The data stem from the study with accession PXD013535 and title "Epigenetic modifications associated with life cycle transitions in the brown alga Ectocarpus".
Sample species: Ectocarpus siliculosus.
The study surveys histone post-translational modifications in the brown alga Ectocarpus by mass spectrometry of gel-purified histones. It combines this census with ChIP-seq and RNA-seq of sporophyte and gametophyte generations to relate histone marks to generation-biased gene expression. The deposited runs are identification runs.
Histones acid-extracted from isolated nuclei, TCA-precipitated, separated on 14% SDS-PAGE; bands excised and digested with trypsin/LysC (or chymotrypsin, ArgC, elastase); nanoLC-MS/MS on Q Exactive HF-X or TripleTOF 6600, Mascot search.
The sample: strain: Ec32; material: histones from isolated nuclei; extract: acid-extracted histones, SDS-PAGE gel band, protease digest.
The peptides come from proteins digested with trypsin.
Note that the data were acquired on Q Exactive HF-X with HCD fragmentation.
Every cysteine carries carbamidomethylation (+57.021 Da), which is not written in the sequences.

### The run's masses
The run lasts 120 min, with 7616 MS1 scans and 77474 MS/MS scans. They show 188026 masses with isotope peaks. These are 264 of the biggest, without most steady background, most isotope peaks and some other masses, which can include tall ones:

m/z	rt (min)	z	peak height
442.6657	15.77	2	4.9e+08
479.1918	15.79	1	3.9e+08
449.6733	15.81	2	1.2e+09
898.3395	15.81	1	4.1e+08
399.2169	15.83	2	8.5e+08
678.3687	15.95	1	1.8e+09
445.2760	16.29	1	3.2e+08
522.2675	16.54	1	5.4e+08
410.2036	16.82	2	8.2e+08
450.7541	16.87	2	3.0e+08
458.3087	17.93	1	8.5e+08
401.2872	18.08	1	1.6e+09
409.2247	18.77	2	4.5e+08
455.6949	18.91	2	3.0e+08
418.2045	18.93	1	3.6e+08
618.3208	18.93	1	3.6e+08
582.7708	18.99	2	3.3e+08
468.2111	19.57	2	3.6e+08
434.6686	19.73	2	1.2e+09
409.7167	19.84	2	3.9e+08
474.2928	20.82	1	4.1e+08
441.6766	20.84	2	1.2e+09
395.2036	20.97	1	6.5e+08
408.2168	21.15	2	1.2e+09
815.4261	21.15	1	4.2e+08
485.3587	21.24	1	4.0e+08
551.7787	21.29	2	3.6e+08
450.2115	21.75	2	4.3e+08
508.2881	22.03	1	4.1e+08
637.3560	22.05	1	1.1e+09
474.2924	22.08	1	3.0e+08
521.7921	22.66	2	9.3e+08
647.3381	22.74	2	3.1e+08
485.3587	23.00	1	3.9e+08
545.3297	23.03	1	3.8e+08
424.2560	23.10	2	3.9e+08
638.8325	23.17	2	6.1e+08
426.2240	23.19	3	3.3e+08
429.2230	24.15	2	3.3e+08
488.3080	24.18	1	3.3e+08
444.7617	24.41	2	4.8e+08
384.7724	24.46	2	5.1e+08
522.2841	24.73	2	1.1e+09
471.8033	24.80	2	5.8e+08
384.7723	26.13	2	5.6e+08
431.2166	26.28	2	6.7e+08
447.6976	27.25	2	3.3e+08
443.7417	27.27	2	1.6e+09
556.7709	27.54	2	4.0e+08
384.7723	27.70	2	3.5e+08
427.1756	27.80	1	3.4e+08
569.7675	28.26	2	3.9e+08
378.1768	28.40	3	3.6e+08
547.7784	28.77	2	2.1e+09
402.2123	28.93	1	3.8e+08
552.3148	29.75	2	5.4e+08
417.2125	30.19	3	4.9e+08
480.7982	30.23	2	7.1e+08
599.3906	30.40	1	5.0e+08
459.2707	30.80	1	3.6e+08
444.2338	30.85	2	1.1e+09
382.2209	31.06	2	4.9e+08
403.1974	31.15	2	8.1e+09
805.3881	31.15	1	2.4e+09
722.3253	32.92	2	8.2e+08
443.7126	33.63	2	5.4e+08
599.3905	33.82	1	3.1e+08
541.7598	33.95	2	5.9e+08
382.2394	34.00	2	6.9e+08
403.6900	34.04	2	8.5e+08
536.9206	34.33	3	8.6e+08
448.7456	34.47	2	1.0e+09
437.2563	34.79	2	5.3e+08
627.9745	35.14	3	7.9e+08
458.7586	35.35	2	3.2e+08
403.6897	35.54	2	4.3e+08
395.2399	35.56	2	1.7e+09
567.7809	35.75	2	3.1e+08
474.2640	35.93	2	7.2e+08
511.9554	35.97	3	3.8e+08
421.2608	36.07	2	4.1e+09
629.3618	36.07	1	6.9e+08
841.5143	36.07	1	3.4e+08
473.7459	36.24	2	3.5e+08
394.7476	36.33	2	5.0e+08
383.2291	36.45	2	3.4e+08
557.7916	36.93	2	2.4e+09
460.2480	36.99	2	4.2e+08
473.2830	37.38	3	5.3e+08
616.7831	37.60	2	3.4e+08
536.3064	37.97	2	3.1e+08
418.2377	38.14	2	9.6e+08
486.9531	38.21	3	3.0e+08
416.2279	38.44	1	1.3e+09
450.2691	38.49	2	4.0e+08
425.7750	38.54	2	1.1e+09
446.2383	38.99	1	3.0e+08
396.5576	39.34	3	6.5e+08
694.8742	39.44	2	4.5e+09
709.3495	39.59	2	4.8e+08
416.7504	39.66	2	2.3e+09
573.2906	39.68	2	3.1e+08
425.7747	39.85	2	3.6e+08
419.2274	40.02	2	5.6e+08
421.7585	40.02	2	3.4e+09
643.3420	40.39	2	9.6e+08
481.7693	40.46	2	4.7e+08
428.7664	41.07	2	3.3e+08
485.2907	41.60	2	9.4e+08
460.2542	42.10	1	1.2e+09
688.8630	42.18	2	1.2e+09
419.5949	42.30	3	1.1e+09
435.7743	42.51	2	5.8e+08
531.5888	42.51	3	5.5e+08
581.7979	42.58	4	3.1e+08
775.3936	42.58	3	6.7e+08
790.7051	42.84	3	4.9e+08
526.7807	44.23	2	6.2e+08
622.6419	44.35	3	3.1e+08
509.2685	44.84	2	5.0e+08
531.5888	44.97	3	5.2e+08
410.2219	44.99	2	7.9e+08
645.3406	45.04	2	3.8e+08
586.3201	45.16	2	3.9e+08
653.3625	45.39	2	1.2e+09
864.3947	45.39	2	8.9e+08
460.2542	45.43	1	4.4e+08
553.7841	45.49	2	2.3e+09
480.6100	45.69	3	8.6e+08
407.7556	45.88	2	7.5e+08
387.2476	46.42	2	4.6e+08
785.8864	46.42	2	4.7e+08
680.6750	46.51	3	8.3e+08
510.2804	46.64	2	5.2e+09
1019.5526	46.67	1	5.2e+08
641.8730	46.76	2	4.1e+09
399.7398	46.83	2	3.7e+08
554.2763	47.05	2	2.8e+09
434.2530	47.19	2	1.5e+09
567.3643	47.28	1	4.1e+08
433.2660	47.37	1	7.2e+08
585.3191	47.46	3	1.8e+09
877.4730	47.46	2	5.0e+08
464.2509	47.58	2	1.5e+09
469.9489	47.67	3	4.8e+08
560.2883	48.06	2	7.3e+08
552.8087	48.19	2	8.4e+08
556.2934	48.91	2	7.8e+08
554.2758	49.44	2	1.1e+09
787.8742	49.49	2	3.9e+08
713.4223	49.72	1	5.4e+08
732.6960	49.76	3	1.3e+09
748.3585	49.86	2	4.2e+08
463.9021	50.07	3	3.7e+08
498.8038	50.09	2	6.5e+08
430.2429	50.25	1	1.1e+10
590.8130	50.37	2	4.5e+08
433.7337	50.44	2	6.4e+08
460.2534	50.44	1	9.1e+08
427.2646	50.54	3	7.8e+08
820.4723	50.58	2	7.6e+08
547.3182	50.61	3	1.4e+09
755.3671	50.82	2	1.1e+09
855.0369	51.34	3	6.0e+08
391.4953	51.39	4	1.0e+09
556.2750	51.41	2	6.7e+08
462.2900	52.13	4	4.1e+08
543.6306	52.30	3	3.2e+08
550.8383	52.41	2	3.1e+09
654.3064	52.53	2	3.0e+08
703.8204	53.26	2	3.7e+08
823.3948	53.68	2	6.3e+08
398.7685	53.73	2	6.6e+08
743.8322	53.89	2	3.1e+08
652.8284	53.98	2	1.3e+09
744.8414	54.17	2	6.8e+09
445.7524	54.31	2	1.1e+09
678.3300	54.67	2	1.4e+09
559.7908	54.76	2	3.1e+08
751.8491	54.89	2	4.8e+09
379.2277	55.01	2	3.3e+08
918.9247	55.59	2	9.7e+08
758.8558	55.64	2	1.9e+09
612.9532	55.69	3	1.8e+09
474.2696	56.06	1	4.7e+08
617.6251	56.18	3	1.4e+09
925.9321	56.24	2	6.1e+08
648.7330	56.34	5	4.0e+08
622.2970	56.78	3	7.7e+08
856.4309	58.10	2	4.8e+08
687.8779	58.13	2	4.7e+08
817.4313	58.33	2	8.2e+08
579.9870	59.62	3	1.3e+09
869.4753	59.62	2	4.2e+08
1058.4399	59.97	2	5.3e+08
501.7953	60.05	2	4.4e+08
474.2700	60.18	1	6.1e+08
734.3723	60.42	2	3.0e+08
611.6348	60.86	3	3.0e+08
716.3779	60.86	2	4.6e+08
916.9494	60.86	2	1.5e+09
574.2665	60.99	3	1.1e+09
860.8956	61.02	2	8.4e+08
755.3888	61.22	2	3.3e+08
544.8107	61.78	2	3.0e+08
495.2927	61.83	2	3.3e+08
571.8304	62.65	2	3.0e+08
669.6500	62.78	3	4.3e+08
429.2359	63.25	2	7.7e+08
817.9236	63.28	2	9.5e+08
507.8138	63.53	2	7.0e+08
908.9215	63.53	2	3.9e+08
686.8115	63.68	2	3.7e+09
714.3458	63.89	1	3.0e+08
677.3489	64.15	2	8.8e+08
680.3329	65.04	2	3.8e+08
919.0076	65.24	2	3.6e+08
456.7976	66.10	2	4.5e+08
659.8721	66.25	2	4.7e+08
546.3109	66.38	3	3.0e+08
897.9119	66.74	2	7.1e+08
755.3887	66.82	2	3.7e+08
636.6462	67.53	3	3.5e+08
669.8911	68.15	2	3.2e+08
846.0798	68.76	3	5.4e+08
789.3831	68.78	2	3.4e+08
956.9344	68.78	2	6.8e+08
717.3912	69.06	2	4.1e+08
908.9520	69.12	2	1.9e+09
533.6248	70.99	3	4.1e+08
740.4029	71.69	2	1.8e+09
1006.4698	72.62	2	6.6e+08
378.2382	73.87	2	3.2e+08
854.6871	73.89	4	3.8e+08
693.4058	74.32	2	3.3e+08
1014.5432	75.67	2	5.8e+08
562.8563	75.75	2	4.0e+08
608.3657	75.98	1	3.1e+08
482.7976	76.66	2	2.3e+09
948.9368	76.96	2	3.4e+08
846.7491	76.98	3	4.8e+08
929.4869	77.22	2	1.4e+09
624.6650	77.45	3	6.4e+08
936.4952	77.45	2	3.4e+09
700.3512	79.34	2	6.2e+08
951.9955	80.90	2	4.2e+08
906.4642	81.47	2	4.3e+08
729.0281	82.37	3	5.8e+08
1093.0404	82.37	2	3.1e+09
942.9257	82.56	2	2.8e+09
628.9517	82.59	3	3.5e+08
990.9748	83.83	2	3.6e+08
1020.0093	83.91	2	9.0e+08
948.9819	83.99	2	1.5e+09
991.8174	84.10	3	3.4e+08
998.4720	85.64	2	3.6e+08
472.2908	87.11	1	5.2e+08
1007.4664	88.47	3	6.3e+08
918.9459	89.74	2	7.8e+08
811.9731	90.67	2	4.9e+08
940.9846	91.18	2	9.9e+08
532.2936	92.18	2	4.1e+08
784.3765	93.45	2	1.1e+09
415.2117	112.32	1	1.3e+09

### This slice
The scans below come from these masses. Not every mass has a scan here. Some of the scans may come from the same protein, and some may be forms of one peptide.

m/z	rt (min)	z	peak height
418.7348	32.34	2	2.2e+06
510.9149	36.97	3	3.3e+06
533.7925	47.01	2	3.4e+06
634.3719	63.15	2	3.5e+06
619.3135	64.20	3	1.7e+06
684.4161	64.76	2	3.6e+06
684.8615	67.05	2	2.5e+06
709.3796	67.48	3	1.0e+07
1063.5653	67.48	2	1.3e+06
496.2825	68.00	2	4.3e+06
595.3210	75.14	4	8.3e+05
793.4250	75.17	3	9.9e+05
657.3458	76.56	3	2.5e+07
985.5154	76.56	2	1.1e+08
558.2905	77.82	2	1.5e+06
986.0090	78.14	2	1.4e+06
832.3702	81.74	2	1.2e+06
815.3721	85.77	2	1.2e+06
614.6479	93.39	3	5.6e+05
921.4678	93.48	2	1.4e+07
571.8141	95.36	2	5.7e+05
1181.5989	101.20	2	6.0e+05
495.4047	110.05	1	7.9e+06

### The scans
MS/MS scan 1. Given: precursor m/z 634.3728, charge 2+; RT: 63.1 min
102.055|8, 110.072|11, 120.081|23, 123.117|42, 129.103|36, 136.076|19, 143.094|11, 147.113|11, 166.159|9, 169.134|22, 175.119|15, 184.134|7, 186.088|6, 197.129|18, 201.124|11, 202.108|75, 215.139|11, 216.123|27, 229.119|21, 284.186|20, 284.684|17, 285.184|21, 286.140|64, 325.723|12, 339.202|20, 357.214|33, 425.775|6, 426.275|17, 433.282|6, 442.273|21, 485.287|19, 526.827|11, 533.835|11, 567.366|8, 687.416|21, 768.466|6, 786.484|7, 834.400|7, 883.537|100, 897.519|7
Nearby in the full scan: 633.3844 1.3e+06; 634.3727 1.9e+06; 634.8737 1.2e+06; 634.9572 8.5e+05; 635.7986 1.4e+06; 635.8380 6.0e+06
Rank 1: LDGVPVATVQLR
Probability: 0.99
From: Zeta-carotene desaturase, chloroplastic/chromoplastic (ZDS, D8LJ40)
Peak identities:
  175.12 y1
  687.42 y6
  786.48 y7
  883.54 y8
  442.27 y8 2+
  229.12 b2
  286.14 b3
  768.47 y7-H2O
  201.12 a2

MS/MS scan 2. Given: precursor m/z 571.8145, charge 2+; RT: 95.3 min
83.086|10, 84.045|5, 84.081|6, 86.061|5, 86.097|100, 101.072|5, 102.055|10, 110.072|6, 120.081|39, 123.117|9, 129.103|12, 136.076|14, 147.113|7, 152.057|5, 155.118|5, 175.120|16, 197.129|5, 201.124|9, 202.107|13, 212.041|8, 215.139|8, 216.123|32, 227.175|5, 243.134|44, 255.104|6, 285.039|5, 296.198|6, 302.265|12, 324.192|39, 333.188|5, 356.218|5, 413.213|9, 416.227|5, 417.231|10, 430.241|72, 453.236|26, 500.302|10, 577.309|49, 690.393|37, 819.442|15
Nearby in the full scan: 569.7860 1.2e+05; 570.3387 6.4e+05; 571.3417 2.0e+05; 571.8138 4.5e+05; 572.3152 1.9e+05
Rank 1: [Gln->pyro-Glu]-QVLELFPSAR
Probability: 0.99
From: Zeta-carotene desaturase, chloroplastic/chromoplastic (ZDS, D8LJ40)
Peak identities:
  175.12 y1
  333.19 y3
  430.24 y4
  577.31 y5
  690.39 y6
  819.44 y7
  324.19 b3
  453.24 b4
  413.21 y4-NH3
  84.05 a1
  296.20 a3
  215.14 int. LE-CO
  243.13 int. LE
  356.22 int. LEL
  86.10 L/I immonium
  101.07 Q immonium
  102.06 E immonium
  120.08 F immonium

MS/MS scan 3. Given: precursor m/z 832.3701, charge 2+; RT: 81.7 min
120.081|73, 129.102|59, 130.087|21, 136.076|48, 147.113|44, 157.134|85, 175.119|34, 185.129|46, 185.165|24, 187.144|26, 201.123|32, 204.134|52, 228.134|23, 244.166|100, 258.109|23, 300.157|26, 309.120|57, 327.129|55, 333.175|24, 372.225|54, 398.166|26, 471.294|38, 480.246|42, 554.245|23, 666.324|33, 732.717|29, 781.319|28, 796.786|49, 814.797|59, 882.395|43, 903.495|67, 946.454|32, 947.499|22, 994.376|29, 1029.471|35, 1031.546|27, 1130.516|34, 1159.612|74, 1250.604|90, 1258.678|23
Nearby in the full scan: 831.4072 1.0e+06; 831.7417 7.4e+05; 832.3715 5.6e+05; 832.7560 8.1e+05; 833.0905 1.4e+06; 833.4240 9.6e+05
Rank 1: ALDSM[Oxidation]TFSEWFEGK
Probability: 0.99
From: Zeta-carotene desaturase, chloroplastic/chromoplastic (ZDS, D8LJ40)
Peak identities:
  147.11 y1
  204.13 y2
  333.18 y3
  480.25 y4
  666.32 y5
  882.40 y7
  1029.47 y8
  1130.52 y9
  185.13 b2
  300.16 b3
  129.10 y1-H2O
  130.09 y1-NH3
  157.13 a2
  120.08 F immonium

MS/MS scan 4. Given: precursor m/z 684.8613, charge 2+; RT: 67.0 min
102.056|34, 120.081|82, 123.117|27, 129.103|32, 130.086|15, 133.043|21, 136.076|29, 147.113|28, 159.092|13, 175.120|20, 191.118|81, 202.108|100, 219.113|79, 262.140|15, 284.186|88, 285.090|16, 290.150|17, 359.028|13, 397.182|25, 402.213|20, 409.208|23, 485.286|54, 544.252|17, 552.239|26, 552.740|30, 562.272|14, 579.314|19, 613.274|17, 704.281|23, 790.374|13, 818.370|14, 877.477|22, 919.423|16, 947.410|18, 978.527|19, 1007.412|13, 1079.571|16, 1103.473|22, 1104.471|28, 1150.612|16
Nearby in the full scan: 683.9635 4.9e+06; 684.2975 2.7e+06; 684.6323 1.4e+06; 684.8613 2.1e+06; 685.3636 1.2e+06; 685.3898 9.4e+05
Rank 1: AFATTGQLGIFDK
Probability: 0.99
From: Zeta-carotene desaturase, chloroplastic/chromoplastic (ZDS, D8LJ40)
Peak identities:
  147.11 y1
  262.14 y2
  409.21 y3
  579.31 y5
  877.48 y8
  978.53 y9
  1079.57 y10
  1150.61 y11
  219.11 b2
  290.15 b3
  129.10 y1-H2O
  130.09 y1-NH3
  191.12 a2
  120.08 F immonium

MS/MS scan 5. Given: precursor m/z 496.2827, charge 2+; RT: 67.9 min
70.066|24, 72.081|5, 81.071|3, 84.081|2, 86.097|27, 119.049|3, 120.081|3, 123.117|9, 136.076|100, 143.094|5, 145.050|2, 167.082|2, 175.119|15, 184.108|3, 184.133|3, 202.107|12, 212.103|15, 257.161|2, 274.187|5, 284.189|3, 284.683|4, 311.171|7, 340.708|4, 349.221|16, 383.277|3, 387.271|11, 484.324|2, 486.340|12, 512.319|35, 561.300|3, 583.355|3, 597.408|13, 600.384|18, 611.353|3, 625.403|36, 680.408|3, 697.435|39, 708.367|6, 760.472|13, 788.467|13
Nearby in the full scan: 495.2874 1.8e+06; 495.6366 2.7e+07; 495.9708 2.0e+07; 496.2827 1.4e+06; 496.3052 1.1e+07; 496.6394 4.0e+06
Rank 1: LGIFDSALR
Probability: 0.90
From: Zeta-carotene desaturase, chloroplastic/chromoplastic (ZDS, D8LJ40)
Peak identities:
  175.12 y1
  561.30 y5
  708.37 y6
  86.10 L/I immonium
  120.08 F immonium
Apparently also in the isolation window: RLLELYPNVLVR, charge 3, m/z 495.64; its peaks: y2 274.19, b3 383.28, y3 387.27, y4 486.34, b4 512.32, y5 600.38, b5 625.40, y6 697.44, b6 788.47

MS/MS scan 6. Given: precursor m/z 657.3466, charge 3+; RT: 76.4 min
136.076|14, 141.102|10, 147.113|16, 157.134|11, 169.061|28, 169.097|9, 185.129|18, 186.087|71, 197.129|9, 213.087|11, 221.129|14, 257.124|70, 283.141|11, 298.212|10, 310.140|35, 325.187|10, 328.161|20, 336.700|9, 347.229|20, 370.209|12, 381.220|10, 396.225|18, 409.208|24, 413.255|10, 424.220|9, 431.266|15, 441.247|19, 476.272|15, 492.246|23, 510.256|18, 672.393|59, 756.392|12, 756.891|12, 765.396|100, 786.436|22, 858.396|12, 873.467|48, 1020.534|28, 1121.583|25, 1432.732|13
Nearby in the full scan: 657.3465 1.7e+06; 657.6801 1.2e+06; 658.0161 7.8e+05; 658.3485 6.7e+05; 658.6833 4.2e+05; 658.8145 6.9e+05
Rank 1: GQALAPPDVTFSNPVESLK
Probability: 0.99
From: Geranylgeranyl diphosphate reductase, chloroplastic (GGR, D7FRX5)
Peak identities:
  147.11 y1
  347.23 y3
  476.27 y4
  672.39 y6
  336.70 y6 2+
  786.44 y7
  873.47 y8
  1020.53 y9
  1121.58 y10
  1432.73 y13
  765.40 y14 2+
  186.09 b2
  257.12 b3
  370.21 b4
  441.25 b5
  756.39 y14-H2O 2+
  169.06 b2-NH3
  424.22 b5-NH3
  141.10 int. AP-CO
  157.13 int. AL-CO
  169.10 int. AP
  185.13 int. AL
  197.13 int. PV
  213.09 int. PD
  310.14 int. PPD
  409.21 int. PPDV
  510.26 int. PPDVT
  756.89 y14-H2O 2+ iso1

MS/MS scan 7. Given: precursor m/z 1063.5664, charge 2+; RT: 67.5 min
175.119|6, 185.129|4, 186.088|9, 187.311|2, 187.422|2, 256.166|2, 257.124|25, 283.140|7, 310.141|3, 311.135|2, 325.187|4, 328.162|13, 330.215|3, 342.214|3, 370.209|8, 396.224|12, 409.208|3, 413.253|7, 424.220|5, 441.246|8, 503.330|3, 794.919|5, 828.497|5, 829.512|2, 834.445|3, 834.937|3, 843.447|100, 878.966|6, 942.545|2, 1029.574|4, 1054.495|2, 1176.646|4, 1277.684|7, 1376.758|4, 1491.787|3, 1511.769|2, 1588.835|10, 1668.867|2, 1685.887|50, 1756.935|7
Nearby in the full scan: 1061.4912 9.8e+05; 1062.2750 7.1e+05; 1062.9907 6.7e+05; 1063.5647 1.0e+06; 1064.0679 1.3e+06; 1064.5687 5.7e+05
Relative to scan 6, the neutral mass is about 156.10 Da heavier. Shared peaks include scan 6's b2, b3, b4 and b5. Moved by the same mass: scan 6's y3 to 503.33 (y4 here), y6 to 828.50 (y7 here), y7 to 942.55 (y8 here), y8 to 1029.57 (y9 here), y9 to 1176.65 (y10 here).
Rank 1: GQALAPPDVTFSNPVESLKR
Probability: 0.99
From: Geranylgeranyl diphosphate reductase, chloroplastic (GGR, D7FRX5)
Peak identities:
  175.12 y1
  503.33 y4
  828.50 y7
  942.55 y8
  1029.57 y9
  1176.65 y10
  1277.68 y11
  1376.76 y12
  1491.79 y13
  1588.84 y14
  794.92 y14 2+
  1685.89 y15
  843.45 y15 2+
  1756.94 y16
  878.97 y16 2+
  186.09 b2
  257.12 b3
  370.21 b4
  441.25 b5
  1668.87 y15-NH3
  834.45 y15-H2O 2+
  834.94 y15-NH3 2+
  424.22 b5-NH3
  342.21 a4
  413.25 a5
  185.13 int. AL
  256.17 int. ALA
  310.14 int. PPD
  409.21 int. PPDV

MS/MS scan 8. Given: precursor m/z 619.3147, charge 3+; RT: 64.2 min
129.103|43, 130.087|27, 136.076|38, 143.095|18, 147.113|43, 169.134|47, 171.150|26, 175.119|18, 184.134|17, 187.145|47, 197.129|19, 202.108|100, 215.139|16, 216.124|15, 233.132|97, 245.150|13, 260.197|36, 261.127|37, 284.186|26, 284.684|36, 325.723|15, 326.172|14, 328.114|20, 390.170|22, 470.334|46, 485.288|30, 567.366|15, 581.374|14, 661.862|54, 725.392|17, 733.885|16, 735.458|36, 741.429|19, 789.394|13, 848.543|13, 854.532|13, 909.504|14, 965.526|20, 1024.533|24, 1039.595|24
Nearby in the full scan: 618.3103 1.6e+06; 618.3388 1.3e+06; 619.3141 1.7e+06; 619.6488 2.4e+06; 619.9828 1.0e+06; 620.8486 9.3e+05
Rank 1: M[Oxidation]LEGSPDDFIHQPILK
Probability: 0.99
From: Zeta-carotene desaturase, chloroplastic/chromoplastic (ZDS, D8LJ40)
Peak identities:
  147.11 y1
  260.20 y2
  187.15 y3 2+
  470.33 y4
  735.46 y6
  848.54 y7
  661.86 y11 2+
  733.89 y13 2+
  261.13 b2
  390.17 b3
  129.10 y1-H2O
  130.09 y1-NH3
  197.13 b2-CH4SO
  326.17 b3-CH4SO
  233.13 a2
  328.11 int. PDD

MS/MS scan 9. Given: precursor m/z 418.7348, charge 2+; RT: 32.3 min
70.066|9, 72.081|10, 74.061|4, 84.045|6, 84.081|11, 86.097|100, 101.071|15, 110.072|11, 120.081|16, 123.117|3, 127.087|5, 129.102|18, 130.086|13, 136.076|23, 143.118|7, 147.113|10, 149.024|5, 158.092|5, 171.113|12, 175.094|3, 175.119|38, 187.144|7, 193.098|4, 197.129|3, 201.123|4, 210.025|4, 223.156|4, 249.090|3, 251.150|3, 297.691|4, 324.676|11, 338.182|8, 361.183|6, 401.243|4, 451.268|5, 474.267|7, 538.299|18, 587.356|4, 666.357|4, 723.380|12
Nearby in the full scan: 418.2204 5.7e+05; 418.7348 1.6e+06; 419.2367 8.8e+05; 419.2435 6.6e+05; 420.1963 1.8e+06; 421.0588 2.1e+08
Rank 1: LGQSLYR
Probability: 0.99
From: Zeta-carotene desaturase, chloroplastic/chromoplastic (ZDS, D8LJ40)
Peak identities:
  175.12 y1
  338.18 y2
  451.27 y3
  538.30 y4
  666.36 y5
  723.38 y6
  171.11 b2
  158.09 y1-NH3
  324.68 y5-H2O 2+
  143.12 a2
  201.12 int. SL
  84.05 Q-NH3 immonium
  86.10 L/I immonium
  101.07 Q immonium
  136.08 Y immonium

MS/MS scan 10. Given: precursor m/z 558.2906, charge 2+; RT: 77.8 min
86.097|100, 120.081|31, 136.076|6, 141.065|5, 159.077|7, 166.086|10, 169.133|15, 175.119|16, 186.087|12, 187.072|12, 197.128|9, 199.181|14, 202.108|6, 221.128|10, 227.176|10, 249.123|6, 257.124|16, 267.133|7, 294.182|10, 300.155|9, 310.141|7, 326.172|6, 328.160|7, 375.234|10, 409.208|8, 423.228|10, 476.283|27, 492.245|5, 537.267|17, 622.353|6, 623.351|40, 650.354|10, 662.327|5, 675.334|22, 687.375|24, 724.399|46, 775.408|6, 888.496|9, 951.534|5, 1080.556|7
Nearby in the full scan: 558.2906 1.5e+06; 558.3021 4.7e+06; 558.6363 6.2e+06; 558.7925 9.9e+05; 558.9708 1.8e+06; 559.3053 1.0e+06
Against scan 6, this peptide measures about 854.45 Da lighter. Shared peaks include that scan's b2 and b3. Moved by the same mass: scan 6's y9 to 166.09 (y1 here), y10 to 267.13 (y2 here).
Rank 1: GQALAPPDVTF
Probability: 0.99
From: Geranylgeranyl diphosphate reductase, chloroplastic (GGR, D7FRX5)
Peak identities:
  166.09 y1
  267.13 y2
  675.33 y6
  186.09 b2
  257.12 b3
  249.12 y2-H2O
  310.14 int. PPD
  409.21 int. PPDV
  86.10 L/I immonium
  120.08 F immonium

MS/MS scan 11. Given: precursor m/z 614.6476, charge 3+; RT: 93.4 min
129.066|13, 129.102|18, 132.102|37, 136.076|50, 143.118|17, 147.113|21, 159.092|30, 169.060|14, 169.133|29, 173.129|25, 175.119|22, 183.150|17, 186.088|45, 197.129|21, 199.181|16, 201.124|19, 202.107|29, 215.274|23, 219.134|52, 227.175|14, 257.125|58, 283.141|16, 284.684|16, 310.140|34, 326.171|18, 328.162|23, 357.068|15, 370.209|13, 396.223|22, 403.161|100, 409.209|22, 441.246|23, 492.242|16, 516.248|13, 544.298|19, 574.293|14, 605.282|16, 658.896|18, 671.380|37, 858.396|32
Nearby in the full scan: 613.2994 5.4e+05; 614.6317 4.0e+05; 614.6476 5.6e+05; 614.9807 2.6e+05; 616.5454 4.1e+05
Against scan 6, the neutral mass is about 128.10 Da lighter. Shared peaks include scan 6's b2, b3, b4 and b5. Moved by the same mass: that scan's y3 to 219.13 (y2 here), y6 to 544.30 (y5 here).
Rank 1: GQALAPPDVTFSNPVESL
Probability: 0.90
From: Geranylgeranyl diphosphate reductase, chloroplastic (GGR, D7FRX5)
Peak identities:
  132.10 y1
  219.13 y2
  544.30 y5
  186.09 b2
  257.13 b3
  370.21 b4
  441.25 b5
  201.12 y2-H2O
  169.06 b2-NH3
  310.14 int. PPD
  326.17 int. PVE
  409.21 int. PPDV

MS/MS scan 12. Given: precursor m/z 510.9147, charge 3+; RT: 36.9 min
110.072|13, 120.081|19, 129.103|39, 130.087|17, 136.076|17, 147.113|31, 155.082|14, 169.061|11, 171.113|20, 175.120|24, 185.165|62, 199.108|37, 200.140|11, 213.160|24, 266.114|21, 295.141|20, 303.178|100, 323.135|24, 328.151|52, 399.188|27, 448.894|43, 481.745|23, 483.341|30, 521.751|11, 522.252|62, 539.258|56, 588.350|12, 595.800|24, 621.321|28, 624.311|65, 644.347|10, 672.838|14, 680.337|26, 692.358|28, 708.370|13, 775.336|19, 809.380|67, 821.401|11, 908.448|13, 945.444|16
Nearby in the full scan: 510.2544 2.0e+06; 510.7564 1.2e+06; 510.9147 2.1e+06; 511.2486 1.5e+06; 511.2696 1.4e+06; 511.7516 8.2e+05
Rank 1: EGPGLDQYRPDQR
Probability: 0.99
From: Zeta-carotene desaturase, chloroplastic/chromoplastic (ZDS, D8LJ40)
Peak identities:
  175.12 y1
  303.18 y2
  481.75 y7 2+
  539.26 y8 2+
  595.80 y9 2+
  624.31 y10 2+
  672.84 y11 2+
  448.89 y11 3+
  169.06 b2-H2O
  266.11 b3-H2O
  323.14 b4-H2O
  136.08 Y immonium

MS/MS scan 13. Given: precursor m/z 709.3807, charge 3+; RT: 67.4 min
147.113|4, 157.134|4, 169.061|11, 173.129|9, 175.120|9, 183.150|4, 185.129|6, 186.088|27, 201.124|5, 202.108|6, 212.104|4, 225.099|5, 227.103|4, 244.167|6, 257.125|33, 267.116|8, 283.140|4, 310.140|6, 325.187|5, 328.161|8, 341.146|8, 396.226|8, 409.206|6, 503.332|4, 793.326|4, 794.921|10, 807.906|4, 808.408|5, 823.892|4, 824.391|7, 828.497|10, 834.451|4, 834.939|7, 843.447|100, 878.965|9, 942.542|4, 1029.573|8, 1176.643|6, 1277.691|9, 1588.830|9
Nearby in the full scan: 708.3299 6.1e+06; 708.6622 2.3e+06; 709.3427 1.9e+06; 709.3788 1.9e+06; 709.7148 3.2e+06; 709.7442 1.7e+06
Same neutral mass as scan 7, at another charge and at about the same time. Shared peaks include scan 7's y8, y9, y10, y11, y14, y14 2+, y15 2+ and y16 2+.
Rank 1: GQALAPPDVTFSNPVESLKR
Probability: 0.99
From: Geranylgeranyl diphosphate reductase, chloroplastic (GGR, D7FRX5)
Peak identities:
  175.12 y1
  503.33 y4
  828.50 y7
  942.54 y8
  1029.57 y9
  1176.64 y10
  1277.69 y11
  1588.83 y14
  794.92 y14 2+
  843.45 y15 2+
  878.97 y16 2+
  186.09 b2
  257.13 b3
  834.45 y15-H2O 2+
  834.94 y15-NH3 2+
  169.06 b2-NH3
  157.13 int. AL-CO
  173.13 int. VT-CO
  185.13 int. AL
  201.12 int. VT
  212.10 int. NP
  310.14 int. PPD

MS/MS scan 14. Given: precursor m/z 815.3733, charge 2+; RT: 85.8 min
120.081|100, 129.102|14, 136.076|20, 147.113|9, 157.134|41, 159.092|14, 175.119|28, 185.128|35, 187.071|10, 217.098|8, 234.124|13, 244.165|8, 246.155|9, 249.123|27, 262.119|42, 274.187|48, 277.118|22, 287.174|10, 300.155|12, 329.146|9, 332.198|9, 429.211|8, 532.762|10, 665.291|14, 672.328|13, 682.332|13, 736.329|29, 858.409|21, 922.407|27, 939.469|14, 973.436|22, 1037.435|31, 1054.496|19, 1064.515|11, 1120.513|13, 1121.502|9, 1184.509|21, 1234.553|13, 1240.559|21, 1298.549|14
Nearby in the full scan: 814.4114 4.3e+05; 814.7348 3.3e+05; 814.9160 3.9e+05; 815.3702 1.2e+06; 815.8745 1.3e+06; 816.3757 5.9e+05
Rank 1: ALFNFDWAM[Oxidation]EDVR
Probability: 0.99
From: Zeta-carotene desaturase, chloroplastic/chromoplastic (ZDS, D8LJ40)
Peak identities:
  175.12 y1
  274.19 y2
  665.29 y5
  736.33 y6
  922.41 y7
  1037.44 y8
  1184.51 y9
  1298.55 y10
  185.13 b2
  332.20 b3
  672.33 y6-CH4SO
  858.41 y7-CH4SO
  973.44 y8-CH4SO
  1120.51 y9-CH4SO
  1234.55 y10-CH4SO
  429.21 b4-NH3
  157.13 a2
  234.12 int. FN-CO
  262.12 int. FN
  120.08 F immonium
  159.09 W immonium

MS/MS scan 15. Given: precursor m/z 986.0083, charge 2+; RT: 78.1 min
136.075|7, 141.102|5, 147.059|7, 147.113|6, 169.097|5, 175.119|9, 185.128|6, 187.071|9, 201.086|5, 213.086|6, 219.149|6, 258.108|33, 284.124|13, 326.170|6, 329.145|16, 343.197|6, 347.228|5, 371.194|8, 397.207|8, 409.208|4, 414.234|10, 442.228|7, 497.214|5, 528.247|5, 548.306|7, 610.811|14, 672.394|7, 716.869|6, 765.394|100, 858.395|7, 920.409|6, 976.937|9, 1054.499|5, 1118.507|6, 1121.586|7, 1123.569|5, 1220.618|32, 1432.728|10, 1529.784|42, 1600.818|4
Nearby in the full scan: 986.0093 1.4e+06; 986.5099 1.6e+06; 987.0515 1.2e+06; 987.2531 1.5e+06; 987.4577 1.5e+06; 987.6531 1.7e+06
Against scan 6, the neutral mass is about 0.98 Da heavier. Recurring here: scan 6's y1, y3, y6, y10, y13 and y14 2+. Shifted by that mass: that scan's b2 to 187.07, b3 to 258.11, b4 to 371.19, b5 to 442.23.
Rank 1: GQ[Deamidated]ALAPPDVTFSNPVESLK
Probability: 0.98
From: Geranylgeranyl diphosphate reductase, chloroplastic (GGR, D7FRX5)
Peak identities:
  147.11 y1
  347.23 y3
  672.39 y6
  1121.59 y10
  1432.73 y13
  716.87 y13 2+
  1529.78 y14
  765.39 y14 2+
  1600.82 y15
  187.07 b2
  258.11 b3
  371.19 b4
  442.23 b5
  343.20 a4
  414.23 a5
  141.10 int. AP-CO
  169.10 int. AP
  185.13 int. AL
  201.09 int. Q[Deamidated]A
  213.09 int. PD
  326.17 int. PVE
  409.21 int. PPDV

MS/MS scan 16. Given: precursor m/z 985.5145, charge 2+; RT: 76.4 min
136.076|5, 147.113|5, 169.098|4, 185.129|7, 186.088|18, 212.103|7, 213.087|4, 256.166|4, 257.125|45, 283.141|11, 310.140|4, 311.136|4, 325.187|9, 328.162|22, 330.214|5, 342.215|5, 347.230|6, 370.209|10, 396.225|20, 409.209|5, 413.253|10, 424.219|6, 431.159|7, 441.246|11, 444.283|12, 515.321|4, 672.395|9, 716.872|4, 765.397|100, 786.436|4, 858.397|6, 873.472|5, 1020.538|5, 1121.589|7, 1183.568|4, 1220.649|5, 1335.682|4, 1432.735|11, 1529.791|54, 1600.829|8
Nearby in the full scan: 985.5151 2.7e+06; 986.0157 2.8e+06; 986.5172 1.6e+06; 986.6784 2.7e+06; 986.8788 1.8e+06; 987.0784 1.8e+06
Same neutral mass as scan 6, in a different charge state and at about the same time. Recurring here: scan 6's y3, y6, y7, y8, y9, y10, y13 and y14 2+.
Rank 1: GQALAPPDVTFSNPVESLK
Probability: 0.99
From: Geranylgeranyl diphosphate reductase, chloroplastic (GGR, D7FRX5)
Peak identities:
  147.11 y1
  347.23 y3
  672.40 y6
  786.44 y7
  873.47 y8
  1020.54 y9
  1121.59 y10
  1220.65 y11
  1335.68 y12
  1432.74 y13
  716.87 y13 2+
  1529.79 y14
  765.40 y14 2+
  1600.83 y15
  186.09 b2
  257.13 b3
  370.21 b4
  441.25 b5
  424.22 b5-NH3
  342.22 a4
  413.25 a5
  169.10 int. AP
  185.13 int. AL
  212.10 int. NP
  213.09 int. PD
  256.17 int. ALA
  310.14 int. PPD
  409.21 int. PPDV

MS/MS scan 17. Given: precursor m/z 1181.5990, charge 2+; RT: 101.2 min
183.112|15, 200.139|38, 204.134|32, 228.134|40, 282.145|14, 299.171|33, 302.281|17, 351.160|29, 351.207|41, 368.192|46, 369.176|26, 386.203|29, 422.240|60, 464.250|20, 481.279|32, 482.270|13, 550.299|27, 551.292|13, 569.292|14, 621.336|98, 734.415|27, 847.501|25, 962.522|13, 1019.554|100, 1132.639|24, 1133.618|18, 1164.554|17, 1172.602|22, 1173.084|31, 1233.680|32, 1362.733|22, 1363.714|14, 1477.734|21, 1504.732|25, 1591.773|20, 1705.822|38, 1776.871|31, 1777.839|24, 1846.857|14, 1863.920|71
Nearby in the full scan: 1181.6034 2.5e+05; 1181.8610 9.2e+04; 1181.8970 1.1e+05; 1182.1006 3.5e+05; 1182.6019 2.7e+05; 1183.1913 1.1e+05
Rank 1: LGQSLYR[Methyl]EGPGLDQYRPDQR
Probability: 0.15
Alternatives: LGQSLYRE[Methyl]GPGLDQYRPDQR (0.10)
These differ only in where the modification sits.
From: Zeta-carotene desaturase, chloroplastic/chromoplastic (ZDS, D8LJ40), if the peptide is right
Peak identities (first sequence):
  1863.92 y15
  299.17 b3
  386.20 b4
  1172.60 b11
  1846.86 y15-NH3
  282.15 b3-NH3
  368.19 b4-H2O
  369.18 b4-NH3
  481.28 b5-H2O
  482.27 b5-NH3
  1173.08 p-NH3 2+

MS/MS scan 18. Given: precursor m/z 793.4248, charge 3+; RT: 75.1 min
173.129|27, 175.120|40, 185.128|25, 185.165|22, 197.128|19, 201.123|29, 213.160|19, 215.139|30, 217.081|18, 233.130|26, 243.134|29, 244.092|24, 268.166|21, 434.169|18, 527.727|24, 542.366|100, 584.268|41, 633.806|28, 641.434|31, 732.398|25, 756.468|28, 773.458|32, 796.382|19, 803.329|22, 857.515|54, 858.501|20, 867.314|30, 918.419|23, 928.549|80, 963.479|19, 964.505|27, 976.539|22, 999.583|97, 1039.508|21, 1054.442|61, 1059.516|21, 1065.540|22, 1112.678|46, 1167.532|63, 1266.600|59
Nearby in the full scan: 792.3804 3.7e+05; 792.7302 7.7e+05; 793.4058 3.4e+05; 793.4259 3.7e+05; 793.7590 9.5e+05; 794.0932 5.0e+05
Rank 1: DQQYKEFDLVIAATDVPGIKK
Probability: 0.99
From: Zeta-carotene desaturase, chloroplastic/chromoplastic (ZDS, D8LJ40)
Peak identities:
  542.37 y5
  641.43 y6
  756.47 y7
  857.52 y8
  928.55 y9
  999.58 y10
  1112.68 y11
  244.09 b2
  1054.44 b8
  527.73 b8 2+
  1167.53 b9
  584.27 b9 2+
  1266.60 b10
  633.81 b10 2+
  185.13 int. IA
  185.17 int. LV-CO
  197.13 int. VP
  213.16 int. LV
  217.08 int. TD
  268.17 int. PGI

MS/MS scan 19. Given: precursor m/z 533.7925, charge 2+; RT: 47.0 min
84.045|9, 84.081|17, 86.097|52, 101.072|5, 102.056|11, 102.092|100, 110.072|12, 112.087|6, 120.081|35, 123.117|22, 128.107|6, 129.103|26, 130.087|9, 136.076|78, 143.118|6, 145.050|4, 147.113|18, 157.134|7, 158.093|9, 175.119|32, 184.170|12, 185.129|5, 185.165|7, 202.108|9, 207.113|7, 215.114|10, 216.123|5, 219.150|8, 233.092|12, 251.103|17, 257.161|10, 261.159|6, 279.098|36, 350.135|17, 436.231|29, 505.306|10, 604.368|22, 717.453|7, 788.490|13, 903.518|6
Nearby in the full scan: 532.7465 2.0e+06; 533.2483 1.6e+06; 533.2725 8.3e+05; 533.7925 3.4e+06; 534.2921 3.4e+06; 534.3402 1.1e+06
Rank 1: YDAIVSTGIK
Probability: 0.99
From: GTP cyclohydrolase N-terminal domain-containing protein (Esi_0162_0042, D7FLZ3)
Peak identities:
  147.11 y1
  604.37 y6
  717.45 y7
  788.49 y8
  903.52 y9
  279.10 b2
  350.14 b3
  129.10 y1-H2O
  130.09 y1-NH3
  251.10 a2
  157.13 int. AI-CO
  185.13 int. AI
  84.08 K-NH3 immonium
  86.10 L/I immonium
  136.08 Y immonium

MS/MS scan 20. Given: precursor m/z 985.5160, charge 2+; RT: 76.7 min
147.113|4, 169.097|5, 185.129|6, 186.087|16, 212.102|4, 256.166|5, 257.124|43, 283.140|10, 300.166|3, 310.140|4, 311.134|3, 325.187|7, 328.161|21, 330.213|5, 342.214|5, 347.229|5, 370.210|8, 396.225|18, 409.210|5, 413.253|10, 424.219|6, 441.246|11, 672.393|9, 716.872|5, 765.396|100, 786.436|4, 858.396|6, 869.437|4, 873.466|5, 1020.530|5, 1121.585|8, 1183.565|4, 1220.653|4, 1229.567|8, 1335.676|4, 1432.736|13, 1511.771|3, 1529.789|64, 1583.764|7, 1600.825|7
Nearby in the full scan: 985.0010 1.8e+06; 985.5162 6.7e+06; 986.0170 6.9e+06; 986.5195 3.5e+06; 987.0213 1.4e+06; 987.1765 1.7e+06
Same neutral mass as scan 6, in a different charge state and at about the same time. The peaks in common include scan 6's y3, y6, y7, y8, y9, y10, y13 and y14 2+.
Rank 1: GQALAPPDVTFSNPVESLK
Probability: 0.99
From: Geranylgeranyl diphosphate reductase, chloroplastic (GGR, D7FRX5)
Peak identities:
  147.11 y1
  347.23 y3
  672.39 y6
  786.44 y7
  873.47 y8
  1020.53 y9
  1121.59 y10
  1220.65 y11
  1335.68 y12
  1432.74 y13
  716.87 y13 2+
  1529.79 y14
  765.40 y14 2+
  1600.83 y15
  186.09 b2
  257.12 b3
  370.21 b4
  441.25 b5
  1511.77 y14-H2O
  424.22 b5-NH3
  342.21 a4
  413.25 a5
  169.10 int. AP
  185.13 int. AL
  212.10 int. NP
  256.17 int. ALA
  310.14 int. PPD
  409.21 int. PPDV

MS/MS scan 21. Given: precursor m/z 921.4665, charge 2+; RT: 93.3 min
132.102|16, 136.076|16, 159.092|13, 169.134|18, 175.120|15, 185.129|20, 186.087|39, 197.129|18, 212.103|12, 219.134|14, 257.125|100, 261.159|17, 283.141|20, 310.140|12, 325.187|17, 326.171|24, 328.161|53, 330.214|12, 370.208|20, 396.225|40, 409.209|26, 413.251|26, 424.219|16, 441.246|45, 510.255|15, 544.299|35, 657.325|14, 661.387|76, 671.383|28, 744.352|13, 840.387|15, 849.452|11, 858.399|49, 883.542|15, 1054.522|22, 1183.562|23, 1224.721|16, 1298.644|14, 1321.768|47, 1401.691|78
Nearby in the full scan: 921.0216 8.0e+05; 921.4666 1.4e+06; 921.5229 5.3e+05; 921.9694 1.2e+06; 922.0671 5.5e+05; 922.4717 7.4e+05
The same neutral mass as scan 11, in a different charge state and at about the same time. The peaks in common include scan 11's b2, b3, b4, b5, y1, y2 and y5.
Rank 1: GQALAPPDVTFSNPVESL
Probability: 0.90
From: Geranylgeranyl diphosphate reductase, chloroplastic (GGR, D7FRX5)
Peak identities:
  132.10 y1
  219.13 y2
  544.30 y5
  1401.69 y13
  186.09 b2
  257.13 b3
  370.21 b4
  441.25 b5
  849.45 b9
  1298.64 b13
  424.22 b5-NH3
  413.25 a5
  310.14 int. PPD
  326.17 int. PVE
  409.21 int. PPDV
  510.26 int. PPDVT
  657.33 int. PPDVTF

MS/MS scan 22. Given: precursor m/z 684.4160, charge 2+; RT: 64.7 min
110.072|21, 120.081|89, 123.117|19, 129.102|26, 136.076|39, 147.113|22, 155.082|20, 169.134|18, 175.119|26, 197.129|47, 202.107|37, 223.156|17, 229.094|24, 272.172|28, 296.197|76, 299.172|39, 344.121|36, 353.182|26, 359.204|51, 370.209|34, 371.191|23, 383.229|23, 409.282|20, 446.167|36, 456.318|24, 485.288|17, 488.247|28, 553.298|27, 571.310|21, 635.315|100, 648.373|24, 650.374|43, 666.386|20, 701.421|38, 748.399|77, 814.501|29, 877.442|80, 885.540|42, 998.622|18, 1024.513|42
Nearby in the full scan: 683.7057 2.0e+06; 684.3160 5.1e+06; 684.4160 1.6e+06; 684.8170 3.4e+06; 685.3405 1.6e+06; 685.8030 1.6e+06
Rank 1: LANALALGTSPIVK
Probability: 0.99
From: Zeta-carotene desaturase, chloroplastic/chromoplastic (ZDS, D8LJ40)
Peak identities:
  147.11 y1
  456.32 y4
  701.42 y7
  814.50 y8
  885.54 y9
  998.62 y10
  299.17 b3
  370.21 b4
  129.10 y1-H2O
  353.18 b4-NH3
Apparently also in the isolation window: GGNDFEIFESPR, charge 2, m/z 684.32; its peaks: y1 175.12, b3 229.09, y2 272.17, b4 344.12, y3 359.20, y4 488.25, y5 635.32, y6 748.40, y7 877.44, y8 1024.51

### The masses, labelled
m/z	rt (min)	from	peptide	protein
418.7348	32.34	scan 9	LGQSLYR	ZDS
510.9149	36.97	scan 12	EGPGLDQYRPDQR	ZDS
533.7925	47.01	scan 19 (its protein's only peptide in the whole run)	YDAIVSTGIK	GTP cyclohydrolase N-terminal domain-containing protein (D7FLZ3) (rests on one peptide)
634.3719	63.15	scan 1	LDGVPVATVQLR	ZDS
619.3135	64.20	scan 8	M[Oxidation]LEGSPDDFIHQPILK	ZDS
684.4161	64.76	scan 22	LANALALGTSPIVK	ZDS
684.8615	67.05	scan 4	AFATTGQLGIFDK	ZDS
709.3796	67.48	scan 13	GQALAPPDVTFSNPVESLKR	GGR
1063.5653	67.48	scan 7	GQALAPPDVTFSNPVESLKR	GGR
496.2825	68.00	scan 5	LGIFDSALR	ZDS
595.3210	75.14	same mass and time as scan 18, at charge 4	DQQYKEFDLVIAATDVPGIKK	ZDS
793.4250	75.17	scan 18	DQQYKEFDLVIAATDVPGIKK	ZDS
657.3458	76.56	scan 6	GQALAPPDVTFSNPVESLK	GGR
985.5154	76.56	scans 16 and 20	GQALAPPDVTFSNPVESLK	GGR
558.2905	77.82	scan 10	GQALAPPDVTF	GGR
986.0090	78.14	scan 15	GQ[Deamidated]ALAPPDVTFSNPVESLK	GGR
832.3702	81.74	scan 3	ALDSM[Oxidation]TFSEWFEGK	ZDS
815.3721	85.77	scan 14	ALFNFDWAM[Oxidation]EDVR	ZDS
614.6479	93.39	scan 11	GQALAPPDVTFSNPVESL	GGR
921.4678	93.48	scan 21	GQALAPPDVTFSNPVESL	GGR
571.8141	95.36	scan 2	[Gln->pyro-Glu]-QVLELFPSAR	ZDS
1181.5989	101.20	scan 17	LGQSLYR[Methyl]EGPGLDQYRPDQR (only a guess)	ZDS, if the peptide is right
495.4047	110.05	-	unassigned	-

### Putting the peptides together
- Scans 1, 2, 3, 4, 5, 8, 9, 12, 14, 18 and 22: 11 peptides of Zeta-carotene desaturase, chloroplastic/chromoplastic (ZDS, D8LJ40). These scans cover residues 165-173, 207-260, 309-324, 368-388, 406-417, 506-515 and 527-546 of its 600 residues. Scan 17 may belong here too.
- Scans 6, 7, 10, 11, 13, 15, 16, 20 and 21: 4 peptides of Geranylgeranyl diphosphate reductase, chloroplastic (GGR, D7FRX5). These scans cover residues 454-473 of its 474 residues.